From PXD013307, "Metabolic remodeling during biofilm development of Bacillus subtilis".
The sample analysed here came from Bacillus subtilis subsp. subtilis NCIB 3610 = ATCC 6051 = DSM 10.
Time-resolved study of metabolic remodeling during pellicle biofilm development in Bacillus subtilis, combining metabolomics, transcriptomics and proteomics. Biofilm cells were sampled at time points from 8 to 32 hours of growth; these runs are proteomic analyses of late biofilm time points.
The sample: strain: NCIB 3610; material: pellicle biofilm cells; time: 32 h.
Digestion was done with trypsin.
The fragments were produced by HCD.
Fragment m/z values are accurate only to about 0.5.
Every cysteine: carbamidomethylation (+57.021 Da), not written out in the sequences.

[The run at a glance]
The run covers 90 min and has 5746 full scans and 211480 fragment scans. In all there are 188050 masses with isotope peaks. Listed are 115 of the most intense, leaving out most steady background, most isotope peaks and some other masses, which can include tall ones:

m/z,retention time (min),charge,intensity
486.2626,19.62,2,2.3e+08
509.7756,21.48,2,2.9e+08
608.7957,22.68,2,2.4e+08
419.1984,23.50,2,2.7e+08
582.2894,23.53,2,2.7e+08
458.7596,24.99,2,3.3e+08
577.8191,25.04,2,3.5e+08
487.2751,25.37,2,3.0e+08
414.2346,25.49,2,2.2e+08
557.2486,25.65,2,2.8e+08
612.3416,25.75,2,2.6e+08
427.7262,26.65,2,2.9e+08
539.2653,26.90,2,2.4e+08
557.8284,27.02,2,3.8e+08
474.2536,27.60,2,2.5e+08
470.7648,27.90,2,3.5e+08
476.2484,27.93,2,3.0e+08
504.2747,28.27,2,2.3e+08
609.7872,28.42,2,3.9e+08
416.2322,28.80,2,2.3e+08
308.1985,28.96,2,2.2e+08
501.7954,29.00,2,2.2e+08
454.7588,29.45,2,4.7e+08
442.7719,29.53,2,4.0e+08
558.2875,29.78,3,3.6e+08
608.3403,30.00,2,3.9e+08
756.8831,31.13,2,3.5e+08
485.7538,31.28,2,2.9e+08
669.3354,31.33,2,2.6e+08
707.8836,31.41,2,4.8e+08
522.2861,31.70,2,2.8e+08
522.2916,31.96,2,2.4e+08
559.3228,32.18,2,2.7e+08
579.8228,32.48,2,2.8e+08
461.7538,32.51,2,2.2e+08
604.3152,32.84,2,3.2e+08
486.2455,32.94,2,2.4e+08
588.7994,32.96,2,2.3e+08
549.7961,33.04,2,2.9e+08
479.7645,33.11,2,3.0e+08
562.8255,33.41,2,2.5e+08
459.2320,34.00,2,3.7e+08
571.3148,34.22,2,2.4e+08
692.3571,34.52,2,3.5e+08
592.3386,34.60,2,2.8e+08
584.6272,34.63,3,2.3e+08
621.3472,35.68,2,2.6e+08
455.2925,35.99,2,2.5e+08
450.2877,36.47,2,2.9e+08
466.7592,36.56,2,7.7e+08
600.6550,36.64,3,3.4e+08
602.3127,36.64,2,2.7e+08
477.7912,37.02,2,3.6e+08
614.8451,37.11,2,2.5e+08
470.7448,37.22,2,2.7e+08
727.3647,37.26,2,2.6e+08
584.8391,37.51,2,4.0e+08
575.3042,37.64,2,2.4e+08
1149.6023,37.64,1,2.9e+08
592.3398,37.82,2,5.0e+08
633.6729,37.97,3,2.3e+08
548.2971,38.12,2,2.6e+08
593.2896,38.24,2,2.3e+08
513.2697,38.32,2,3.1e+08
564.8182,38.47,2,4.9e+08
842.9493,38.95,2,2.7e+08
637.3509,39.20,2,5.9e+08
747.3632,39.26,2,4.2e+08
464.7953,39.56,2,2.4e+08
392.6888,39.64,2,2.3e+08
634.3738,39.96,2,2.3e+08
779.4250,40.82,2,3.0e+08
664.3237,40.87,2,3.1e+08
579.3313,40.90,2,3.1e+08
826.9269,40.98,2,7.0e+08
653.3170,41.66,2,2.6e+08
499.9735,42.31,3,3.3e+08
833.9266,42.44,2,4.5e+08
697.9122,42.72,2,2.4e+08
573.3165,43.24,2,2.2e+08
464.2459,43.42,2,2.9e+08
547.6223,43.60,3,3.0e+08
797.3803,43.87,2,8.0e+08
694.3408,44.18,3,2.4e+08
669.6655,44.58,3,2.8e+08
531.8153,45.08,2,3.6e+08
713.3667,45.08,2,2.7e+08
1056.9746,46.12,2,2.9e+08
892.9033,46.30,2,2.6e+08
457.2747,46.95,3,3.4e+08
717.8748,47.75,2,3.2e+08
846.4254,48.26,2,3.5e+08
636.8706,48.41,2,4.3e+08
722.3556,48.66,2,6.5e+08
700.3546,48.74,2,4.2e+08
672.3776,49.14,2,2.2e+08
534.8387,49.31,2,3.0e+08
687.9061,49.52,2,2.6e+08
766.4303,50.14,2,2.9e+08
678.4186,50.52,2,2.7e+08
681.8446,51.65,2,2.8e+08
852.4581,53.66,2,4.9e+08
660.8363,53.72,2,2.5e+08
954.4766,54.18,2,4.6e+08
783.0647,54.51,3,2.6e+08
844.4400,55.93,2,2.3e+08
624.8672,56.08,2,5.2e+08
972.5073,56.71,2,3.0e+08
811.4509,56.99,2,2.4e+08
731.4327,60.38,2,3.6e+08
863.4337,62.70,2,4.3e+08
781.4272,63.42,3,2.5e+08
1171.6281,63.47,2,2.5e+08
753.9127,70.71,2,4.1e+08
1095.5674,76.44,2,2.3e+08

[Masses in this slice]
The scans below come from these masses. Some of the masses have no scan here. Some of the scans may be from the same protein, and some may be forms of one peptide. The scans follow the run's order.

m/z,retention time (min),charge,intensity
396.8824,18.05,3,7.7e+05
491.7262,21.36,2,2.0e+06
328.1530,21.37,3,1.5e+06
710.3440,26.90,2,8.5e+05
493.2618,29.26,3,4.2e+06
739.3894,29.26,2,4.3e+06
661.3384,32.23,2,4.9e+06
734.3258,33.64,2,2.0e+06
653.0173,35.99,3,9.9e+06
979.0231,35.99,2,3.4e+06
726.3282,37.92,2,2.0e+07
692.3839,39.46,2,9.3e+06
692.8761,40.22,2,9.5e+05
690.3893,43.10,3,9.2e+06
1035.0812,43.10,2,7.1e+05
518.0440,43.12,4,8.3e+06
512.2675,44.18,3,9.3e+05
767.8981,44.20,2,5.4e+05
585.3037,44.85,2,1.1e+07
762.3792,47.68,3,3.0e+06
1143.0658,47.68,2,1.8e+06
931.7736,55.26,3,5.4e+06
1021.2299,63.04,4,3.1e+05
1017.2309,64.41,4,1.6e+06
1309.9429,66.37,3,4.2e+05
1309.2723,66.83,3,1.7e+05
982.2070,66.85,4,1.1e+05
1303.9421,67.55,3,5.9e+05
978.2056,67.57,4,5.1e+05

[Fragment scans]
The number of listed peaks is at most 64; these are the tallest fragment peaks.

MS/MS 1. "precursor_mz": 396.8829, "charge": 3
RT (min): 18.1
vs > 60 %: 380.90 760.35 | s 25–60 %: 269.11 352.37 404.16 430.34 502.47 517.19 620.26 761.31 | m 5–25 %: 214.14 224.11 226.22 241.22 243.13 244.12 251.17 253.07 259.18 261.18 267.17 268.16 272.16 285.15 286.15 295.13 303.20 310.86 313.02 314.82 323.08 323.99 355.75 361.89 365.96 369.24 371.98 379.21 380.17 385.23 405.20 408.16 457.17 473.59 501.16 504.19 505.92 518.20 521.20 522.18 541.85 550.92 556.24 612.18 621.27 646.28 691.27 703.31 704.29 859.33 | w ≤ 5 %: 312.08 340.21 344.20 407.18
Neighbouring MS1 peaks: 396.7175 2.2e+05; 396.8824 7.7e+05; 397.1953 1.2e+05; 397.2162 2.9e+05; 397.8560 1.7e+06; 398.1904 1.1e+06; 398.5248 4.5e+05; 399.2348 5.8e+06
Marked peaks: [(303.20, "y2 +KR"), (404.16, "y3 +T"), (517.19, "y4 +I"), (646.28, "y5 +E"), (703.31, "y6 +G"), (352.37, "y6^2+"), (760.35, "y7 +G"), (380.90, "y7^2+"), (859.33, "y8 +V"), (430.34, "y8^2+"), (473.59, "y9^2+ +S"), (502.47, "y10^2+ +G"), (243.13, "b3 +ANG"), (272.16, "b7^2+"), (285.15, "y2-H2O"), (313.02, "b4-NH3"), (405.20, "y3 13C"), (518.20, "y4 13C"), (704.29, "y6 13C"), (761.31, "y7 13C")]
Candidate: ANGSVGGEITKR
Assignment confidence: 99%

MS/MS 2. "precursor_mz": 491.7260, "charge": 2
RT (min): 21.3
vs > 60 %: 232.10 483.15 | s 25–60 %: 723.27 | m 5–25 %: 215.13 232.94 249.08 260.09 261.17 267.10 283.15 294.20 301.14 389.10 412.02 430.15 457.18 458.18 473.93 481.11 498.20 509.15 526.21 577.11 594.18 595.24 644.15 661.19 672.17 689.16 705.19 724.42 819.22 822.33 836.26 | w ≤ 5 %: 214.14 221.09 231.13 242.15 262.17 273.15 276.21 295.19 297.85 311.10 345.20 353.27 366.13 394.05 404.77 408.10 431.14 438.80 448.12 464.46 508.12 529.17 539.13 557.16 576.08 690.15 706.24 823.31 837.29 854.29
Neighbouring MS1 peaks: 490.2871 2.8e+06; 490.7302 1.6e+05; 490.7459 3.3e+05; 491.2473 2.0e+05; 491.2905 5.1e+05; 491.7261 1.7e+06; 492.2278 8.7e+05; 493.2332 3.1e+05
Marked peaks: [(294.20, "y2 +FK"), (457.18, "y3 +Y"), (594.18, "y4 +H"), (723.27, "y5 +E"), (822.33, "y6 +V"), (260.09, "b2 +CV"), (389.10, "b3 +E"), (526.21, "b4 +H"), (689.16, "b5 +Y"), (836.26, "b6 +F"), (508.12, "b4-H2O"), (232.10, "a2"), (661.19, "a5"), (458.18, "y3 13C"), (595.24, "y4 13C"), (690.15, "b5 13C"), (724.42, "y5 13C"), (823.31, "y6 13C"), (837.29, "b6 13C")]
Candidate: CVEHYFK
Assignment confidence: 99%

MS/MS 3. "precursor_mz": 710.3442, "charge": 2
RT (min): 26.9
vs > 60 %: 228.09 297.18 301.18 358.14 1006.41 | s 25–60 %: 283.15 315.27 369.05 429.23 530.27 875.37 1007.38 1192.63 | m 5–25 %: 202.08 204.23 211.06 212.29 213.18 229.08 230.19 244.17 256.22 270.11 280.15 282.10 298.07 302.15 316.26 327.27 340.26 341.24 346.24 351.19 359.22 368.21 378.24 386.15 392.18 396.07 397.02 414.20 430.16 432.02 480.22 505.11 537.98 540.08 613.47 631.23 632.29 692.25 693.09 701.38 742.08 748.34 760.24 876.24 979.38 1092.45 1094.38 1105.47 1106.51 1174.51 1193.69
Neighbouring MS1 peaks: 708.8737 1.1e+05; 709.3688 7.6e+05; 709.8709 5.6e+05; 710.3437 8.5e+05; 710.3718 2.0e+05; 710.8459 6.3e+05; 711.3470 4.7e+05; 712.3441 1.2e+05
Marked peaks: [(204.23, "y2 +GK"), (301.18, "y3 +P"), (358.14, "y4 +G"), (429.23, "y5 +A"), (530.27, "y6 +T"), (631.23, "y7 +T"), (760.24, "y8 +E"), (875.37, "y9 +D"), (1006.41, "y10 +M"), (1105.47, "y11 +V"), (1192.63, "y12 +S"), (228.09, "b2 +IN"), (315.27, "b3 +S"), (414.20, "b4 +V"), (283.15, "y3-H2O"), (340.26, "y4-H2O"), (341.24, "y4-NH3"), (1174.51, "y12-H2O"), (211.06, "b2-NH3"), (297.18, "b3-H2O"), (386.15, "a4"), (701.38, "p-H2O^2+"), (359.22, "y4 13C"), (430.16, "y5 13C"), (876.24, "y9 13C"), (1007.38, "y10 13C"), (1106.51, "y11 13C"), (1193.69, "y12 13C")]
Candidate: INSVMDETTAGPGK
Assignment confidence: 99%

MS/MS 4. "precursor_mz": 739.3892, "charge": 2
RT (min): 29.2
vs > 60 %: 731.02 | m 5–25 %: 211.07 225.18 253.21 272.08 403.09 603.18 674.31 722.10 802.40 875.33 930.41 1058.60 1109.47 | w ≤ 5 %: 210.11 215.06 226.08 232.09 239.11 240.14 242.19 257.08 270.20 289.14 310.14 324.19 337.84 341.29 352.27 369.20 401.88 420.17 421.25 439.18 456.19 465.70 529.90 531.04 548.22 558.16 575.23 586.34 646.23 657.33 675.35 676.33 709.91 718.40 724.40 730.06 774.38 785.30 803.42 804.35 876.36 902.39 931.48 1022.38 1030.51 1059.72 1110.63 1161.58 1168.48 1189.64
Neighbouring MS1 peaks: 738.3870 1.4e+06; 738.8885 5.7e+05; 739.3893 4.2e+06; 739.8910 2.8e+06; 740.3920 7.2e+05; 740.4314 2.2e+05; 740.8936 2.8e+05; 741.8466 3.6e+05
Marked peaks: [(232.09, "y2 +GR"), (289.14, "y3 +G"), (420.17, "y4 +M"), (548.22, "y5 +Q"), (676.33, "y6 +Q"), (804.35, "y7 +Q"), (875.33, "y8 +A"), (1022.38, "y9 +F"), (1109.47, "y10 +S"), (270.20, "b2 +RL"), (369.20, "b3 +V"), (456.19, "b4 +S"), (674.31, "b6 +FA"), (802.40, "b7 +Q"), (930.41, "b8 +Q"), (1058.60, "b9 +Q"), (1189.64, "b10 +M"), (215.06, "y2-NH3"), (272.08, "y3-NH3"), (253.21, "b2-NH3"), (352.27, "b3-NH3"), (439.18, "b4-NH3"), (586.34, "b5-NH3"), (657.33, "b6-NH3"), (785.30, "b7-NH3"), (242.19, "a2"), (341.29, "a3"), (575.23, "a5"), (774.38, "a7"), (1030.51, "a9"), (1161.58, "a10"), (675.35, "b6 13C"), (803.42, "b7 13C"), (876.36, "y8 13C"), (931.48, "b8 13C"), (1059.72, "b9 13C"), (1110.63, "y10 13C")]
Candidate: RLVSFAQQQMGGR
Assignment confidence: 99%

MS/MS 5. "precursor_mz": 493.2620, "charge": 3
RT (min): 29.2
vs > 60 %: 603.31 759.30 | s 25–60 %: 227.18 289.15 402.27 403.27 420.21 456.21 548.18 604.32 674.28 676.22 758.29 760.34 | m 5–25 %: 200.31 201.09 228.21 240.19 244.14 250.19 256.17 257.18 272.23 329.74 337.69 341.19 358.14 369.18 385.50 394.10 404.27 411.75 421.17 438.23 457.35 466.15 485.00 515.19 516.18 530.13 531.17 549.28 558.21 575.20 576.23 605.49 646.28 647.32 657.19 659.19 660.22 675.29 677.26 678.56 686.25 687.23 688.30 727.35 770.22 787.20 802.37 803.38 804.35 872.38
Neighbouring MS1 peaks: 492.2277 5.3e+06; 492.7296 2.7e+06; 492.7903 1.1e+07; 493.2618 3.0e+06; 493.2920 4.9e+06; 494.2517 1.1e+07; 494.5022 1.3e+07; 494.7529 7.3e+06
The same neutral mass as scan 4, at another charge and at about the same time. Recurring here: that scan's b3, b4, b6, b7, y3, y4, y5 and y6.
Marked peaks: [(289.15, "y3 +GGR"), (420.21, "y4 +M"), (548.18, "y5 +Q"), (676.22, "y6 +Q"), (369.18, "b3 +RLV"), (456.21, "b4 +S"), (603.31, "b5 +F"), (674.28, "b6 +A"), (337.69, "b6^2+"), (802.37, "b7 +Q"), (466.15, "b8^2+ +Q"), (531.17, "y5-NH3"), (341.19, "a3"), (438.23, "b4-H2O or y8^2+"), (421.17, "y4 13C"), (549.28, "y5 13C"), (604.32, "b5 13C"), (675.29, "b6 13C"), (677.26, "y6 13C"), (803.38, "b7 13C")]
Candidate: RLVSFAQQQMGGR
Assignment confidence: 99%

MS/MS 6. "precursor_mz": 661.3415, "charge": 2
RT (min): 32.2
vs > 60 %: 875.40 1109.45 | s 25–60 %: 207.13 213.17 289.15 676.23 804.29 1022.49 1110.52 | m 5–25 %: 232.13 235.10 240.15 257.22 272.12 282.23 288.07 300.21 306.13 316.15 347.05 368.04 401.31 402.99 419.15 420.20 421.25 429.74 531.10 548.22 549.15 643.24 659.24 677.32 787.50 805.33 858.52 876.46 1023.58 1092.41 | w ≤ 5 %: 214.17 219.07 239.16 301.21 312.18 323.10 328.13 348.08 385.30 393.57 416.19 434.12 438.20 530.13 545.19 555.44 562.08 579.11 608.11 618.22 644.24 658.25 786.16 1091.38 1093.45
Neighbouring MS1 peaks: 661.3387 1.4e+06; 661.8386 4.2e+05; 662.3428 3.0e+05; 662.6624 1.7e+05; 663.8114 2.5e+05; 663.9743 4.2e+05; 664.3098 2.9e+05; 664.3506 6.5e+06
Relative to scan 4, this peptide measures about 156.10 Da lighter. Shared peaks include scan 4's y3, y4, y5, y6, y7, y8, y9 and y10. Shifted by that mass: that scan's b3 to 213.17 (b2 here), b4 to 300.21 (b3 here).
Marked peaks: [(232.13, "y2 +GR"), (289.15, "y3 +G"), (420.20, "y4 +M"), (548.22, "y5 +Q"), (676.23, "y6 +Q"), (804.29, "y7 +Q"), (875.40, "y8 +A"), (438.20, "y8^2+"), (1022.49, "y9 +F"), (1109.45, "y10 +S"), (555.44, "y10^2+"), (213.17, "b2 +LV"), (300.21, "b3 +S"), (658.25, "y6-H2O"), (659.24, "y6-NH3"), (1092.41, "y10-NH3"), (282.23, "b3-H2O"), (419.15, "a4"), (421.25, "y4 13C"), (549.15, "y5 13C"), (677.32, "y6 13C"), (805.33, "y7 13C"), (876.46, "y8 13C"), (1023.58, "y9 13C"), (1093.45, "y10-NH3 13C"), (1110.52, "y10 13C")]
Candidate: LVSFAQQQMGGR
Assignment confidence: 99%

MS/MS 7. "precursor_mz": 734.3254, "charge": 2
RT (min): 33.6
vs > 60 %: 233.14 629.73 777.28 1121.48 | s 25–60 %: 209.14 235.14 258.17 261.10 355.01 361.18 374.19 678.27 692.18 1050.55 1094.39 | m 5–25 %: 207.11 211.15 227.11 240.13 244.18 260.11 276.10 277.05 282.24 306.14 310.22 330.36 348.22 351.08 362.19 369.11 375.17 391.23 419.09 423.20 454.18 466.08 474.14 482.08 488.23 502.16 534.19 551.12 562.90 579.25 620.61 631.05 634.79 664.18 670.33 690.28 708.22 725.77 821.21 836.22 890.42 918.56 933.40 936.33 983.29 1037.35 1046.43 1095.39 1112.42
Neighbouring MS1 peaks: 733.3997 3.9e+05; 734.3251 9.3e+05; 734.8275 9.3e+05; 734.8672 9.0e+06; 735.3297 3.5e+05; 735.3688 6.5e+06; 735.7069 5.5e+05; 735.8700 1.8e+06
Marked peaks: [(361.18, "y2 +WR"), (692.18, "y5 +ESD"), (821.21, "y6 +E"), (936.33, "y7 +D"), (1037.35, "y8 +T"), (1094.39, "y9 +G"), (261.10, "b2 +M(ox)I"), (374.19, "b3 +I"), (233.14, "a2"), (362.19, "y2 13C"), (375.17, "b3 13C"), (1095.39, "y9 13C")]
Candidate: M(ox)IIGTDEESDWR
Assignment confidence: 99%

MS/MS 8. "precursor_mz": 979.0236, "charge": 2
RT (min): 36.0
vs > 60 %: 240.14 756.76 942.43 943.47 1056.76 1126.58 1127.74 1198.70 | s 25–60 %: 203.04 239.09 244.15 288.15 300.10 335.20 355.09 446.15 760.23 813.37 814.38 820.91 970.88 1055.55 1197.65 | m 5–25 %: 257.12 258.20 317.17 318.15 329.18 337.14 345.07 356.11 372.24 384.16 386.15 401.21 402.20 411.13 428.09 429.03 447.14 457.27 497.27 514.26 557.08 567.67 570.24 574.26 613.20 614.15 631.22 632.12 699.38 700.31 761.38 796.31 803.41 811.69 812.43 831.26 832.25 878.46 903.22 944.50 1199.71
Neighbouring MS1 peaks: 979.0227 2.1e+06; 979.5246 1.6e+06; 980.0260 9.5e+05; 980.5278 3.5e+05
Marked peaks: [(288.15, "y2 +LR"), (401.21, "y3 +I"), (514.26, "y4 +L"), (699.38, "y6 +GQ"), (813.37, "y7 +N"), (942.43, "y8 +E"), (1055.55, "y9 +I"), (1126.58, "y10 +A"), (1197.65, "y11 +A"), (203.04, "b2 +TT"), (318.15, "b3 +D"), (446.15, "b4 +Q"), (574.26, "b5 +K"), (631.22, "b6 +G"), (760.23, "b7 +E"), (831.26, "b8 +A"), (384.16, "y3-NH3"), (497.27, "y4-NH3"), (300.10, "b3-H2O"), (428.09, "b4-H2O"), (429.03, "b4-NH3"), (613.20, "b6-H2O"), (803.41, "a8"), (447.14, "b4 13C"), (761.38, "b7 13C"), (832.25, "b8 13C")]
Candidate: TTDQKGEAAIENGQLILR
Assignment confidence: 99%

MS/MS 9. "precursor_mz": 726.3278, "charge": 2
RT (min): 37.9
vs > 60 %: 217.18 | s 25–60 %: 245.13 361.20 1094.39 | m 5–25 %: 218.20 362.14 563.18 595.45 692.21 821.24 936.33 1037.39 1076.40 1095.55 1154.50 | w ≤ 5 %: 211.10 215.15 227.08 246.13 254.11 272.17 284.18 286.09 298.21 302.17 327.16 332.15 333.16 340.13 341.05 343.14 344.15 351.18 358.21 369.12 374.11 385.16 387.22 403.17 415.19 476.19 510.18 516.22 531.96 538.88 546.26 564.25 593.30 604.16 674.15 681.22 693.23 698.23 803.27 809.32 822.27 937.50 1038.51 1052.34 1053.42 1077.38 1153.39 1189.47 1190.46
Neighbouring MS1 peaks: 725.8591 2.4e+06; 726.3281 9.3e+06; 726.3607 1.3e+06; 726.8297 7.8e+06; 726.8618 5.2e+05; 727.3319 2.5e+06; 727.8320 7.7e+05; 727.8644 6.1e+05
Relative to scan 7, this peptide measures about 16.00 Da lighter. The peaks in common include that scan's y2, y5, y6, y7, y8 and y9. Shifted by that mass: scan 7's b2 to 245.13, b3 to 358.21.
Marked peaks: [(361.20, "y2 +WR"), (476.19, "y3 +D"), (563.18, "y4 +S"), (692.21, "y5 +E"), (821.24, "y6 +E"), (936.33, "y7 +D"), (1037.39, "y8 +T"), (1094.39, "y9 +G"), (604.16, "y10^2+ +I"), (245.13, "b2 +MI"), (358.21, "b3 +I"), (344.15, "y2-NH3"), (803.27, "y6-H2O"), (1076.40, "y9-H2O"), (1189.47, "y10-H2O"), (217.18, "a2"), (387.22, "a4"), (362.14, "y2 13C"), (564.25, "y4 13C"), (693.23, "y5 13C"), (822.27, "y6 13C"), (937.50, "y7 13C"), (1038.51, "y8 13C"), (1095.55, "y9 13C")]
Candidate: MIIGTDEESDWR
Assignment confidence: 99%

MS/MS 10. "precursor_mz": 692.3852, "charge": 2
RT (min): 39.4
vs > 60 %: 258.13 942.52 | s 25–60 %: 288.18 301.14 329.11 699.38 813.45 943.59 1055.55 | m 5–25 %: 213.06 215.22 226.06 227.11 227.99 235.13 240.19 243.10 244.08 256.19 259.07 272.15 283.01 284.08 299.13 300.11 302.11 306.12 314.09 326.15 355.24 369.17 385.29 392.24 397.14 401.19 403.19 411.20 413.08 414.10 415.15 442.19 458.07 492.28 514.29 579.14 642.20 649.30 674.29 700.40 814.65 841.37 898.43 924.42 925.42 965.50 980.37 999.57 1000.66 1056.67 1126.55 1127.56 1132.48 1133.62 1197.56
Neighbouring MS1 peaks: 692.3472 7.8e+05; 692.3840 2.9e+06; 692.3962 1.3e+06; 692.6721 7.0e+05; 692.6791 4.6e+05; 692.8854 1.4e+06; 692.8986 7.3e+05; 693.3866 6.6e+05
Against scan 8, this peptide measures about 573.28 Da lighter. Shared peaks include scan 8's y3, y4, y6, y7, y8, y9, y10 and y11. Moved by the same mass: that scan's b8 to 258.13 (b3 here).
Marked peaks: [(288.18, "y2 +LR"), (401.19, "y3 +I"), (514.29, "y4 +L"), (699.38, "y6 +GQ"), (813.45, "y7 +N"), (942.52, "y8 +E"), (1055.55, "y9 +I"), (1126.55, "y10 +A"), (1197.56, "y11 +A"), (258.13, "b3 +GEA"), (329.11, "b4 +A"), (442.19, "b5 +I"), (925.42, "y8-NH3"), (240.19, "b3-H2O"), (965.50, "b10-H2O"), (301.14, "a4"), (414.10, "a5"), (700.40, "y6 13C"), (814.65, "y7 13C"), (943.59, "y8 13C"), (1056.67, "y9 13C"), (1127.56, "y10 13C")]
Candidate: GEAAIENGQLILR
Assignment confidence: 99%

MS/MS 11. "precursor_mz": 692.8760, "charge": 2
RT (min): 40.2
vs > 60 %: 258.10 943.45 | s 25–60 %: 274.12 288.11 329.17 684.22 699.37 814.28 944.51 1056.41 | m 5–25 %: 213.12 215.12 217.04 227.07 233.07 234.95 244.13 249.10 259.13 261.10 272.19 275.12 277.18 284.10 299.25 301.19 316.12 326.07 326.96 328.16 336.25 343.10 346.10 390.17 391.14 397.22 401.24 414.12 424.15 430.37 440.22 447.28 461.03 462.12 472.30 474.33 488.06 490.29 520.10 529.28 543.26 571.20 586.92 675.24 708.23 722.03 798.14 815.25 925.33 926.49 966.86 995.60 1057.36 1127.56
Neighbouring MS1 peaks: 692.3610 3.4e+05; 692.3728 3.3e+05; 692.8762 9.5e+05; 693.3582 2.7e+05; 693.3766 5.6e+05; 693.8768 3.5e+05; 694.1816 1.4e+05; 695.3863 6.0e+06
Compared with scan 10, this peptide measures about 0.98 Da heavier. The peaks in common include that scan's b3, b4, y2, y3 and y6.
Marked peaks: [(288.11, "y2 +LR"), (401.24, "y3 +I"), (699.37, "y6 +GQL"), (814.28, "y7 +N(deam)"), (943.45, "y8 +E"), (472.30, "y8^2+"), (1056.41, "y9 +I"), (1127.56, "y10 +A"), (258.10, "b3 +GEA"), (329.17, "b4 +A"), (571.20, "b6 +IE"), (424.15, "b5-H2O"), (414.12, "a5"), (684.22, "p-H2O^2+"), (815.25, "y7 13C"), (944.51, "y8 13C"), (1057.36, "y9 13C")]
Candidate: GEAAIEN(deam)GQLILR
Assignment confidence: 99%

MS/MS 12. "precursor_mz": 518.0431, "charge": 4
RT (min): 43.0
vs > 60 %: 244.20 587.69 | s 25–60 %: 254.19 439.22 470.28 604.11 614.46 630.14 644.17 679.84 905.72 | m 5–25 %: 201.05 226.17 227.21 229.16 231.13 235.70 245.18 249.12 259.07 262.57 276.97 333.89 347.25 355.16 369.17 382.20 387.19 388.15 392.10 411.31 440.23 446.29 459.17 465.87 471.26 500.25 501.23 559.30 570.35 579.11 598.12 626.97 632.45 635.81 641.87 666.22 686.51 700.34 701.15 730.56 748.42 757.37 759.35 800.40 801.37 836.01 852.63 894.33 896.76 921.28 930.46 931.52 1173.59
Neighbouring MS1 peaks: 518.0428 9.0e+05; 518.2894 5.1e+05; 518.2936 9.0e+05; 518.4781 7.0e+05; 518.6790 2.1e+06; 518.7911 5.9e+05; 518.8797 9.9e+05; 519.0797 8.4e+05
Marked peaks: [(244.20, "y2 +PK"), (686.51, "y6"), (1173.59, "y10"), (587.69, "y10^2+"), (700.34, "y12^2+ +LI"), (757.37, "y13^2+ +L"), (800.40, "y14^2+ +S"), (836.01, "y15^2+ +A"), (470.28, "b5"), (896.76, "b9"), (500.25, "b14^3+"), (641.87, "b18^3+"), (226.17, "y2-H2O"), (227.21, "y2-NH3"), (355.16, "y3-H2O"), (382.20, "b4-NH3"), (644.17, "y11^2+ or b12^2+"), (471.26, "b5 13C")]
Candidate: GIIDASLLIPHRPNQAEPK
Assignment confidence: 99%

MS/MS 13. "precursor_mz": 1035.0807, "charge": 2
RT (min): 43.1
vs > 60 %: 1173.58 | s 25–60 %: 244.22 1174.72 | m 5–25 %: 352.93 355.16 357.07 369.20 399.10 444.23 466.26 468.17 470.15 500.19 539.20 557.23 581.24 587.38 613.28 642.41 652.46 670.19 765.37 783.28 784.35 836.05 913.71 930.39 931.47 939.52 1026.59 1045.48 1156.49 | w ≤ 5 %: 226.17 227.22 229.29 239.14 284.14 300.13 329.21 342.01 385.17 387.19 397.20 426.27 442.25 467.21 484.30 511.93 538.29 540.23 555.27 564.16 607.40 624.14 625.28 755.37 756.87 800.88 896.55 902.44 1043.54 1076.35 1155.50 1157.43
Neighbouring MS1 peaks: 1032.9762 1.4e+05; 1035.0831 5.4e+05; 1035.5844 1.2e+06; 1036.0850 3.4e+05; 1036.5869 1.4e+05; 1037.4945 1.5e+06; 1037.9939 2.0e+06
Same neutral mass as scan 12, in a different charge state and at about the same time. The peaks in common include that scan's b5, b9, y2, y10 and y15^2+.
Marked peaks: [(244.22, "y2 +PK"), (444.23, "y4 +AE"), (939.52, "y8"), (1076.35, "y9 +H"), (1173.58, "y10 +P"), (836.05, "y15^2+"), (284.14, "b3 +GII"), (399.10, "b4 +D"), (470.15, "b5 +A"), (557.23, "b6 +S"), (670.19, "b7 +L"), (896.55, "b9 +LI"), (913.71, "b17^2+"), (226.17, "y2-H2O"), (355.16, "y3-H2O"), (426.27, "y4-H2O"), (555.27, "y5-NH3"), (1155.50, "y10-H2O"), (1156.49, "y10-NH3"), (539.20, "b6-H2O"), (652.46, "b7-H2O"), (442.25, "a5"), (642.41, "a7"), (755.37, "a8"), (765.37, "b8-H2O or y7-H2O"), (783.28, "y7 or b8"), (1157.43, "y10-NH3 13C"), (1174.72, "y10 13C")]
Candidate: GIIDASLLIPHRPNQAEPK
Assignment confidence: 99%

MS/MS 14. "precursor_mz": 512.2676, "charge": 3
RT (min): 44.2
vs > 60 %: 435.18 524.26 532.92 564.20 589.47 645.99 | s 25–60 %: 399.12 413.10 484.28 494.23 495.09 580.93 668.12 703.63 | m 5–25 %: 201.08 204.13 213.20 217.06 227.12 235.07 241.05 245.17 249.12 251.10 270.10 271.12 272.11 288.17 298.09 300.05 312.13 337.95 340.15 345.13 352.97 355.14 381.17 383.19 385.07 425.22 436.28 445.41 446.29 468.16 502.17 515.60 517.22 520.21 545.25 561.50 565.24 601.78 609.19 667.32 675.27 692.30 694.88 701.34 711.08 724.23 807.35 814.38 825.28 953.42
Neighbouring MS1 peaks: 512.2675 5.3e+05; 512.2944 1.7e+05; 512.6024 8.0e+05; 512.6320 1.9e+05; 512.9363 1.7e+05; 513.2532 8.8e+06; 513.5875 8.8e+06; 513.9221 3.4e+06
Marked peaks: [(288.17, "y2 +LR"), (435.18, "y3 +F"), (564.20, "y4 +E"), (692.30, "y5 +Q"), (532.92, "y8^2+ +RDT"), (589.47, "y9^2+ +I"), (645.99, "y10^2+ +L"), (703.63, "y11^2+ +D"), (245.17, "b2 +ED"), (270.10, "y2-H2O"), (271.12, "y2-NH3"), (675.27, "y5-NH3"), (340.15, "b3-H2O"), (609.19, "b5-H2O"), (217.06, "a2"), (436.28, "y3 13C"), (565.24, "y4 13C")]
Candidate: EDLIRDTQEFLR
Assignment confidence: 99%

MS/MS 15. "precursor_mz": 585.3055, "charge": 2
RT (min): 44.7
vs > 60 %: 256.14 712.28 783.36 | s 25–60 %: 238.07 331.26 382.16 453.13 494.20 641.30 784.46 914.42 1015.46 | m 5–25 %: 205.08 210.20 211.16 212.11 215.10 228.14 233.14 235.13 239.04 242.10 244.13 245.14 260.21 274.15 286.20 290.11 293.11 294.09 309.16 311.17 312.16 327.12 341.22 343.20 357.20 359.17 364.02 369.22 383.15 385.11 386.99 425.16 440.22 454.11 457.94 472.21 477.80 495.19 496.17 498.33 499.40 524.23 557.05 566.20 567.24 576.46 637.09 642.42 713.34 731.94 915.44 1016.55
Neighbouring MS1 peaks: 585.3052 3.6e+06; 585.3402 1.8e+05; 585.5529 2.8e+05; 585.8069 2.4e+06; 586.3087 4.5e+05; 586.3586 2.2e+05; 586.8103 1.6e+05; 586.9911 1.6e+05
Marked peaks: [(260.21, "y2 +LK"), (331.26, "y3 +A"), (494.20, "y4 +Y"), (641.30, "y5 +F"), (712.28, "y6 +A"), (783.36, "y7 +A"), (914.42, "y8 +M"), (457.94, "y8^2+"), (1015.46, "y9 +T"), (256.14, "b3 +GPT"), (386.99, "b4 +M"), (242.10, "y2-H2O"), (499.40, "y9-H2O^2+"), (238.07, "b3-H2O"), (440.22, "b5-H2O"), (228.14, "a3"), (359.17, "a4"), (576.46, "p-H2O^2+"), (495.19, "y4 13C"), (642.42, "y5 13C"), (713.34, "y6 13C"), (784.46, "y7 13C"), (915.44, "y8 13C"), (1016.55, "y9 13C")]
Candidate: GPTMAAFYALK
Assignment confidence: 99%

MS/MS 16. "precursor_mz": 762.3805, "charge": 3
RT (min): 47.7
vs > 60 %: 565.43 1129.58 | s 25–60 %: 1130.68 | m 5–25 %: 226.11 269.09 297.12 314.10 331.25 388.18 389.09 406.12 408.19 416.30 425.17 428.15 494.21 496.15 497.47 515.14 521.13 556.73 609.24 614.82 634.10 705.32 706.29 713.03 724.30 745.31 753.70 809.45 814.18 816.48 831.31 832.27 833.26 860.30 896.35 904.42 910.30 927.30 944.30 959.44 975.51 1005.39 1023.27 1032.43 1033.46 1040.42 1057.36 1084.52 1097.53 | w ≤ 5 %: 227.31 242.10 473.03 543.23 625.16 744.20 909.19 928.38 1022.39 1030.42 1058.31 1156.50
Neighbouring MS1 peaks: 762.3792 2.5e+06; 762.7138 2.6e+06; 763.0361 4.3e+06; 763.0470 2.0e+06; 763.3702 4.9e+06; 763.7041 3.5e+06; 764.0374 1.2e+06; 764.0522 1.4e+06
Marked peaks: [(406.12, "y3 +QMK"), (521.13, "y4 +D"), (634.10, "y5 +I"), (705.32, "y6 +A"), (904.42, "y8 +AQ"), (975.51, "y9 +A"), (1032.43, "y10 +G"), (1129.58, "y11 +P"), (565.43, "y11^2+"), (614.82, "y12^2+ +V"), (314.10, "b3 +ANQ"), (428.15, "b4 +N"), (515.14, "b5 +S"), (831.31, "b8 +SND"), (944.30, "b9 +L"), (1057.36, "b10 +L"), (1156.50, "b11 +V"), (389.09, "y3-NH3"), (297.12, "b3-NH3"), (814.18, "b8-NH3"), (927.30, "b9-NH3"), (1040.42, "b10-NH3"), (556.73, "y11-NH3^2+ or y11-H2O^2+"), (706.29, "y6 13C"), (832.27, "b8 13C"), (928.38, "b9-NH3 13C"), (1033.46, "y10 13C"), (1058.31, "b10 13C"), (1130.68, "y11 13C")]
Candidate: ANQNSSNDLLVPGAAQAIDQMK
Assignment confidence: 99%

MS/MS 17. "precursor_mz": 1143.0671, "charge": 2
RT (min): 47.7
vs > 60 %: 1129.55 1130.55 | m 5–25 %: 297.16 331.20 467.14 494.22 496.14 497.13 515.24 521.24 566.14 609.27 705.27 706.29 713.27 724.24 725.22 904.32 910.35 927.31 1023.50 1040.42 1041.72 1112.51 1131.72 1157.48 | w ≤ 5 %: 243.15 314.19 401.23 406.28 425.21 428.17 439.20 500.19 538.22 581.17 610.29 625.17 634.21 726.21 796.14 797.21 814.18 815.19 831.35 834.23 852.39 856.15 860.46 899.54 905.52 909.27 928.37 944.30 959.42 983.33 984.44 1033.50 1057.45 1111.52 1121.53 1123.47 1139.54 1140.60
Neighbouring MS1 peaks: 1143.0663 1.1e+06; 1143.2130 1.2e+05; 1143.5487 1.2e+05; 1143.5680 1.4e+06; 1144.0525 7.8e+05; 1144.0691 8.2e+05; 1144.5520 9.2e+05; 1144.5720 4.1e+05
The same neutral mass as scan 16, in a different charge state and at about the same time. Shared peaks include scan 16's b5, b8, b9, b10, y3, y4, y6 and y11.
Marked peaks: [(406.28, "y3 +QMK"), (521.24, "y4 +D"), (705.27, "y6 +AI"), (1129.55, "y11"), (314.19, "b3 +ANQ"), (428.17, "b4 +N"), (515.24, "b5 +S"), (831.35, "b8 +SND"), (944.30, "b9 +L"), (1057.45, "b10 +L"), (1111.52, "y11-H2O"), (1112.51, "y11-NH3"), (297.16, "b3-NH3"), (927.31, "b9-NH3"), (1040.42, "b10-NH3"), (1139.54, "b11-NH3"), (928.37, "b9-NH3 13C"), (1140.60, "b11-NH3 13C")]
Candidate: ANQNSSNDLLVPGAAQAIDQMK
Assignment confidence: 99%

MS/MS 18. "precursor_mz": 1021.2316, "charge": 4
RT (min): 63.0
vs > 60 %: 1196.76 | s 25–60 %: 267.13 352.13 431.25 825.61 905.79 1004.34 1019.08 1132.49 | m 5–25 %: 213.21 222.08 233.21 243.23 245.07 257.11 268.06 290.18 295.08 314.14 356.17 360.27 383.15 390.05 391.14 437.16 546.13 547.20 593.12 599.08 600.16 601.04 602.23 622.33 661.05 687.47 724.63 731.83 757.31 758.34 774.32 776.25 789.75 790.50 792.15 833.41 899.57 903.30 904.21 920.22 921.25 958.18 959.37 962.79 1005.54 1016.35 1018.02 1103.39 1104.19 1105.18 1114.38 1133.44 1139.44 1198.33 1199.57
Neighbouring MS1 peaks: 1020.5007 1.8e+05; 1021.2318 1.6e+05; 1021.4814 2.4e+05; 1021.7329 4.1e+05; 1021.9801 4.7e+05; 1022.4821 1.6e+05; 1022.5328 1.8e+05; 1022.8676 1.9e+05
Marked peaks: [(360.27, "y3 +GKR"), (431.25, "y4 +A"), (546.13, "y5 +D"), (774.32, "y7 +LD"), (903.30, "y8 +E"), (1004.34, "y9 +T"), (1132.49, "y10 +Q"), (687.47, "y12^2+ +LQ"), (905.79, "y15^2+ +CEF"), (1103.39, "y19^2+"), (295.08, "b2 +MY"), (352.13, "b3 +G"), (920.22, "b8"), (789.75, "b14^2+"), (757.31, "y7-NH3"), (267.13, "a2"), (904.21, "y8 13C"), (1133.44, "y10 13C")]
Candidate: MYGLSCHAM(ox)EPNNGINAGILLCEFLQQTELDDAGKR
Assignment confidence: 98%

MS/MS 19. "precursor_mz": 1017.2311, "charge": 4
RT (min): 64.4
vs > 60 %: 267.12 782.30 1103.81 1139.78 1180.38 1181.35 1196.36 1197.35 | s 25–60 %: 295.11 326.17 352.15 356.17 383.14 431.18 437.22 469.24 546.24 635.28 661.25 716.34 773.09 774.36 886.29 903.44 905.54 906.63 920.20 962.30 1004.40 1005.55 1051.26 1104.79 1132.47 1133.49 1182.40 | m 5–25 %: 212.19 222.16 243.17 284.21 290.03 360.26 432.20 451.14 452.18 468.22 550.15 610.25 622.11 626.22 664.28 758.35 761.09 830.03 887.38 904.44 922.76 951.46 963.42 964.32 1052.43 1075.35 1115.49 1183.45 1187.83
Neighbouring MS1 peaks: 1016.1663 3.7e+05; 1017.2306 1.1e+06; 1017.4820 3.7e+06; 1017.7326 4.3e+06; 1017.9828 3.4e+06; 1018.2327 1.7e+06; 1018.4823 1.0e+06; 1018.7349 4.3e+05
Against scan 18, the neutral mass is about 16.00 Da lighter. The peaks in common include scan 18's y4, y5, y7, y8, y9, y10, y15^2+ and y19^2+.
Marked peaks: [(360.26, "y3 +GKR"), (431.18, "y4 +A"), (546.24, "y5 +D"), (661.25, "y6 +D"), (774.36, "y7 +L"), (903.44, "y8 +E"), (1004.40, "y9 +T"), (1132.47, "y10 +Q"), (761.09, "y13^2+ +FLQ"), (905.54, "y15^2+ +CE"), (1075.35, "y18^2+ +ILL"), (1103.81, "y19^2+ +G"), (1196.36, "y21^2+ +NA"), (295.11, "b2 +MY"), (352.15, "b3 +G"), (920.20, "b8"), (1051.26, "b9 +M"), (1180.38, "b10 +E"), (1115.49, "y10-NH3"), (267.12, "a2"), (432.20, "y4 13C"), (904.44, "y8 13C"), (1005.55, "y9 13C"), (1052.43, "b9 13C"), (1133.49, "y10 13C"), (1181.35, "b10 13C")]
Candidate: MYGLSCHAMEPNNGINAGILLCEFLQQTELDDAGKR
Assignment confidence: 99%

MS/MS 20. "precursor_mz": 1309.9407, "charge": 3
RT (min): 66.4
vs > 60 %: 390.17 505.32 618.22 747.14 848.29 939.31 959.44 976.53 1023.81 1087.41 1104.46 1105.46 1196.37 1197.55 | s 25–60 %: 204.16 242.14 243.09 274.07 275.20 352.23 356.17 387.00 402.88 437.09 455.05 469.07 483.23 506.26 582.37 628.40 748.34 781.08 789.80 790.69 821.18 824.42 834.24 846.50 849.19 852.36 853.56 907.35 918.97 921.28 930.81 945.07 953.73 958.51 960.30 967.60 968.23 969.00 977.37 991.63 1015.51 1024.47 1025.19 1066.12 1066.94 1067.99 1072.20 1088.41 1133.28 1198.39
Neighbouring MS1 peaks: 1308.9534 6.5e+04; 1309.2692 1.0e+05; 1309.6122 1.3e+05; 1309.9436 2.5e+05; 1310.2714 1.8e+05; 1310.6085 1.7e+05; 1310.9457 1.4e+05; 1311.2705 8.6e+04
Marked peaks: [(204.16, "y2 +GK"), (275.20, "y3 +A"), (390.17, "y4 +D"), (505.32, "y5 +D"), (618.22, "y6 +L"), (747.14, "y7 +E"), (848.29, "y8 +T"), (976.53, "y9 +Q"), (1104.46, "y10 +Q"), (1025.19, "y18^2+"), (352.23, "b3 +MYG"), (1196.37, "b10"), (789.80, "b14^2+"), (846.50, "b15^2+ +I"), (939.31, "b17^2+ +NA"), (967.60, "b18^2+ +G"), (1023.81, "b19^2+ +I"), (849.19, "y8 13C"), (977.37, "y9 13C")]
Candidate: MYGLSCHAM(ox)EPNNGINAGILLCEFLQQTELDDAGK picked at isotope +2
Assignment confidence: 80%
Lower-ranked matches: MYGLSCHAM(ox)EPNN(deam)GINAGILLCEFLQQTELDDAGK picked at isotope +1 (confidence 5%)
Either deamidation, or the instrument picked a heavier isotope.

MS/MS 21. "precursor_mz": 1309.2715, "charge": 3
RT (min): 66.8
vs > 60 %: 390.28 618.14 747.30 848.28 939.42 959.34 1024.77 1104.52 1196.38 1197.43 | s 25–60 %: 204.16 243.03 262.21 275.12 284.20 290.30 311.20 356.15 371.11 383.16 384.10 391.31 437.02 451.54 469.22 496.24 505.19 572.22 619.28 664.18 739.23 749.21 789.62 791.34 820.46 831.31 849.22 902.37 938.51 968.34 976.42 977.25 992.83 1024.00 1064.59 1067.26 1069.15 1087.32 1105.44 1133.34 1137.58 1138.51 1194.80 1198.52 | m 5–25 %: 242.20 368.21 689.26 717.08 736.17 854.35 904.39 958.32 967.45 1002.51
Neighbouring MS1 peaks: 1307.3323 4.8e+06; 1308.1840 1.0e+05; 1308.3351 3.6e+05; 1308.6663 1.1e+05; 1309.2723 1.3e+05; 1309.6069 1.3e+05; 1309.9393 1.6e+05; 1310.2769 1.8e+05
Compared with scan 18, this peptide measures about 156.10 Da lighter. The peaks in common include scan 18's b14^2+. Moved by the same mass: that scan's y3 to 204.16 (y2 here), y4 to 275.12 (y3 here), y5 to 390.28 (y4 here), y7 to 618.14 (y6 here), y8 to 747.30 (y7 here).
Marked peaks: [(204.16, "y2 +GK"), (275.12, "y3 +A"), (390.28, "y4 +D"), (505.19, "y5 +D"), (618.14, "y6 +L"), (747.30, "y7 +E"), (848.28, "y8 +T"), (976.42, "y9 +Q"), (1104.52, "y10 +Q"), (311.20, "b2 +M(ox)Y"), (368.21, "b3 +G"), (1067.26, "b9"), (1196.38, "b10 +E"), (789.62, "b14^2+"), (967.45, "b18^2+"), (1024.00, "b19^2+ +I"), (831.31, "y8-NH3"), (958.32, "y9-H2O or b18-H2O^2+"), (619.28, "y6 13C"), (849.22, "y8 13C"), (1105.44, "y10 13C"), (1197.43, "b10 13C")]
Candidate: M(ox)YGLSCHAMEPNNGINAGILLCEFLQQTELDDAGK
Assignment confidence: 85%
Lower-ranked matches: MYGLSCHAM(ox)EPNNGINAGILLCEFLQQTELDDAGK (confidence 15%)
Localization is not certain.

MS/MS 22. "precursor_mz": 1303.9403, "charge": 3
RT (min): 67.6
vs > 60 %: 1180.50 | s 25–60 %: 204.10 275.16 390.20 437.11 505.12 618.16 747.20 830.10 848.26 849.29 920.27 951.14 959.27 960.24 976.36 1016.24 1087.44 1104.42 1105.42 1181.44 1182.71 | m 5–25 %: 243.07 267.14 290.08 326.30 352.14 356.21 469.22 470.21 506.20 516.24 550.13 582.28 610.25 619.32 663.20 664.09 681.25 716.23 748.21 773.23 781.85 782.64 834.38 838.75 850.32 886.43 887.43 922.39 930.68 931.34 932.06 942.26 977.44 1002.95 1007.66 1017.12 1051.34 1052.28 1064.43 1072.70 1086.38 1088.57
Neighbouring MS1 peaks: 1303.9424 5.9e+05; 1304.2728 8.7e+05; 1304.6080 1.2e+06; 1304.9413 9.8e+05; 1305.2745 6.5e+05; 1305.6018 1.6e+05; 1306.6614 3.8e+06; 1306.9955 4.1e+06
Compared with scan 21, the neutral mass is about 15.99 Da lighter. Recurring here: that scan's y3, y4, y5, y6, y7, y8, y9 and y10. Moved by the same mass, divided by the ion's charge: that scan's b3 to 352.14, b9 to 1051.34, b10 to 1180.50, b14^2+ to 781.85, b18^2+ to 959.27.
Marked peaks: [(204.10, "y2 +GK"), (275.16, "y3 +A"), (390.20, "y4 +D"), (505.12, "y5 +D"), (618.16, "y6 +L"), (747.20, "y7 +E"), (848.26, "y8 +T"), (976.36, "y9 +Q"), (1104.42, "y10 +Q"), (352.14, "b3 +MYG"), (920.27, "b8"), (1051.34, "b9 +M"), (1180.50, "b10 +E"), (781.85, "b14^2+"), (930.68, "b17^2+ +INA"), (959.27, "b18^2+ +G"), (1016.24, "b19^2+ +I"), (1072.70, "b20^2+ +L"), (1086.38, "y10-H2O"), (1087.44, "y10-NH3"), (506.20, "y5 13C"), (619.32, "y6 13C"), (748.21, "y7 13C"), (977.44, "y9 13C"), (1088.57, "y10-NH3 13C"), (1105.42, "y10 13C"), (1181.44, "b10 13C")]
Candidate: MYGLSCHAMEPNNGINAGILLCEFLQQTELDDAGK
Assignment confidence: 99%

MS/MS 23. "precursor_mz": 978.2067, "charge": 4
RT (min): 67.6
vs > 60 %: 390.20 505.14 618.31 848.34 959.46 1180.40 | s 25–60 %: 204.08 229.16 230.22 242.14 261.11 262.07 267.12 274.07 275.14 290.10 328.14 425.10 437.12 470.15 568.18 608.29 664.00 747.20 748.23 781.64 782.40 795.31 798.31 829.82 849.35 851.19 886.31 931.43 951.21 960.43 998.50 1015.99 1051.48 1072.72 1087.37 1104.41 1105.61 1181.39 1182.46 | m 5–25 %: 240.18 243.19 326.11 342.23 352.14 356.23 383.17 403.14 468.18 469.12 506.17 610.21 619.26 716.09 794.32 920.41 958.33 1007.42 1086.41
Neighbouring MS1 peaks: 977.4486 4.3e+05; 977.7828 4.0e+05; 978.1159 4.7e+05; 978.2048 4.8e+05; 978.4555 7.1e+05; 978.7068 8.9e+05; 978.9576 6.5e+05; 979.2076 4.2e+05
The same neutral mass as scan 22, in a different charge state and at about the same time. The peaks in common include scan 22's y2, y3, y4, y5, y6, y7, y8 and y10.
Marked peaks: [(204.08, "y2 +GK"), (275.14, "y3 +A"), (390.20, "y4 +D"), (505.14, "y5 +D"), (618.31, "y6 +L"), (747.20, "y7 +E"), (848.34, "y8 +T"), (1104.41, "y10 +QQ"), (352.14, "b3 +MYG"), (425.10, "b7^2+"), (920.41, "b8 +A"), (1051.48, "b9 +M"), (1180.40, "b10 +E"), (959.46, "b18^2+"), (1015.99, "b19^2+ +I"), (1072.72, "b20^2+ +L"), (958.33, "y9-H2O"), (1086.41, "y10-H2O"), (267.12, "a2"), (1007.42, "b19-NH3^2+ or b19-H2O^2+"), (506.17, "y5 13C"), (619.26, "y6 13C"), (748.23, "y7 13C"), (1181.39, "b10 13C")]
Candidate: MYGLSCHAMEPNNGINAGILLCEFLQQTELDDAGK
Assignment confidence: 99%

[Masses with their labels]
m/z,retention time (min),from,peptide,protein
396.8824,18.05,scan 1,ANGSVGGEITKR,sspB (or a close relative)
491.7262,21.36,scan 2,CVEHYFK,ytjP
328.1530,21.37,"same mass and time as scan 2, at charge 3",CVEHYFK,ytjP
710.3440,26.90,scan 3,INSVMDETTAGPGK,ytjP
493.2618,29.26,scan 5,RLVSFAQQQMGGR,sspB
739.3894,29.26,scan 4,RLVSFAQQQMGGR,sspB
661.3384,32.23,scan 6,LVSFAQQQMGGR,sspB
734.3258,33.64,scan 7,M(ox)IIGTDEESDWR,ytjP
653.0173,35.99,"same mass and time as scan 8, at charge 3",TTDQKGEAAIENGQLILR,ytjP
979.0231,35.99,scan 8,TTDQKGEAAIENGQLILR,ytjP
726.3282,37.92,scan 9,MIIGTDEESDWR,ytjP
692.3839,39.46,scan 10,GEAAIENGQLILR,ytjP
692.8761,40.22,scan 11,GEAAIEN(deam)GQLILR,ytjP
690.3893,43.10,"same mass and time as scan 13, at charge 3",GIIDASLLIPHRPNQAEPK,ytjP
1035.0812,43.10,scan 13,GIIDASLLIPHRPNQAEPK,ytjP
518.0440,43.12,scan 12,GIIDASLLIPHRPNQAEPK,ytjP
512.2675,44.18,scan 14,EDLIRDTQEFLR,ytjP
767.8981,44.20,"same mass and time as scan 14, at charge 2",EDLIRDTQEFLR,ytjP
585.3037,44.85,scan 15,GPTMAAFYALK,ytjP
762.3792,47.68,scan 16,ANQNSSNDLLVPGAAQAIDQMK,sspB
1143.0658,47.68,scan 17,ANQNSSNDLLVPGAAQAIDQMK,sspB
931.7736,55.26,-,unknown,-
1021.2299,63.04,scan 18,MYGLSCHAM(ox)EPNNGINAGILLCEFLQQTELDDAGKR,ytjP
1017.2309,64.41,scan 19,MYGLSCHAMEPNNGINAGILLCEFLQQTELDDAGKR,ytjP
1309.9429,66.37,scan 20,MYGLSCHAM(ox)EPNNGINAGILLCEFLQQTELDDAGK picked at isotope +2 (uncertain),ytjP
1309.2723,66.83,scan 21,M(ox)YGLSCHAMEPNNGINAGILLCEFLQQTELDDAGK (site uncertain),ytjP
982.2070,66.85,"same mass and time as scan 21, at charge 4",M(ox)YGLSCHAMEPNNGINAGILLCEFLQQTELDDAGK (site uncertain),ytjP
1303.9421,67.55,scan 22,MYGLSCHAMEPNNGINAGILLCEFLQQTELDDAGK,ytjP
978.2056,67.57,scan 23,MYGLSCHAMEPNNGINAGILLCEFLQQTELDDAGK,ytjP

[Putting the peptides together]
- Scans 1, 4, 5, 6, 16 and 17: 4 peptides of Small, acid-soluble spore protein B (sspB, P04832). These scans cover residues 2-23 and 42-65 of its 67 residues. 1 of the peptides could also come from a close relative.
- Scans 2, 3, 7, 8, 9, 10, 11, 12, 13, 14, 15, 18, 19, 20, 21, 22 and 23: 10 peptides of Putative dipeptidase YtjP (ytjP, O34944). These scans cover residues 12-37, 119-129, 144-162, 185-203 and 244-297 of its 463 residues.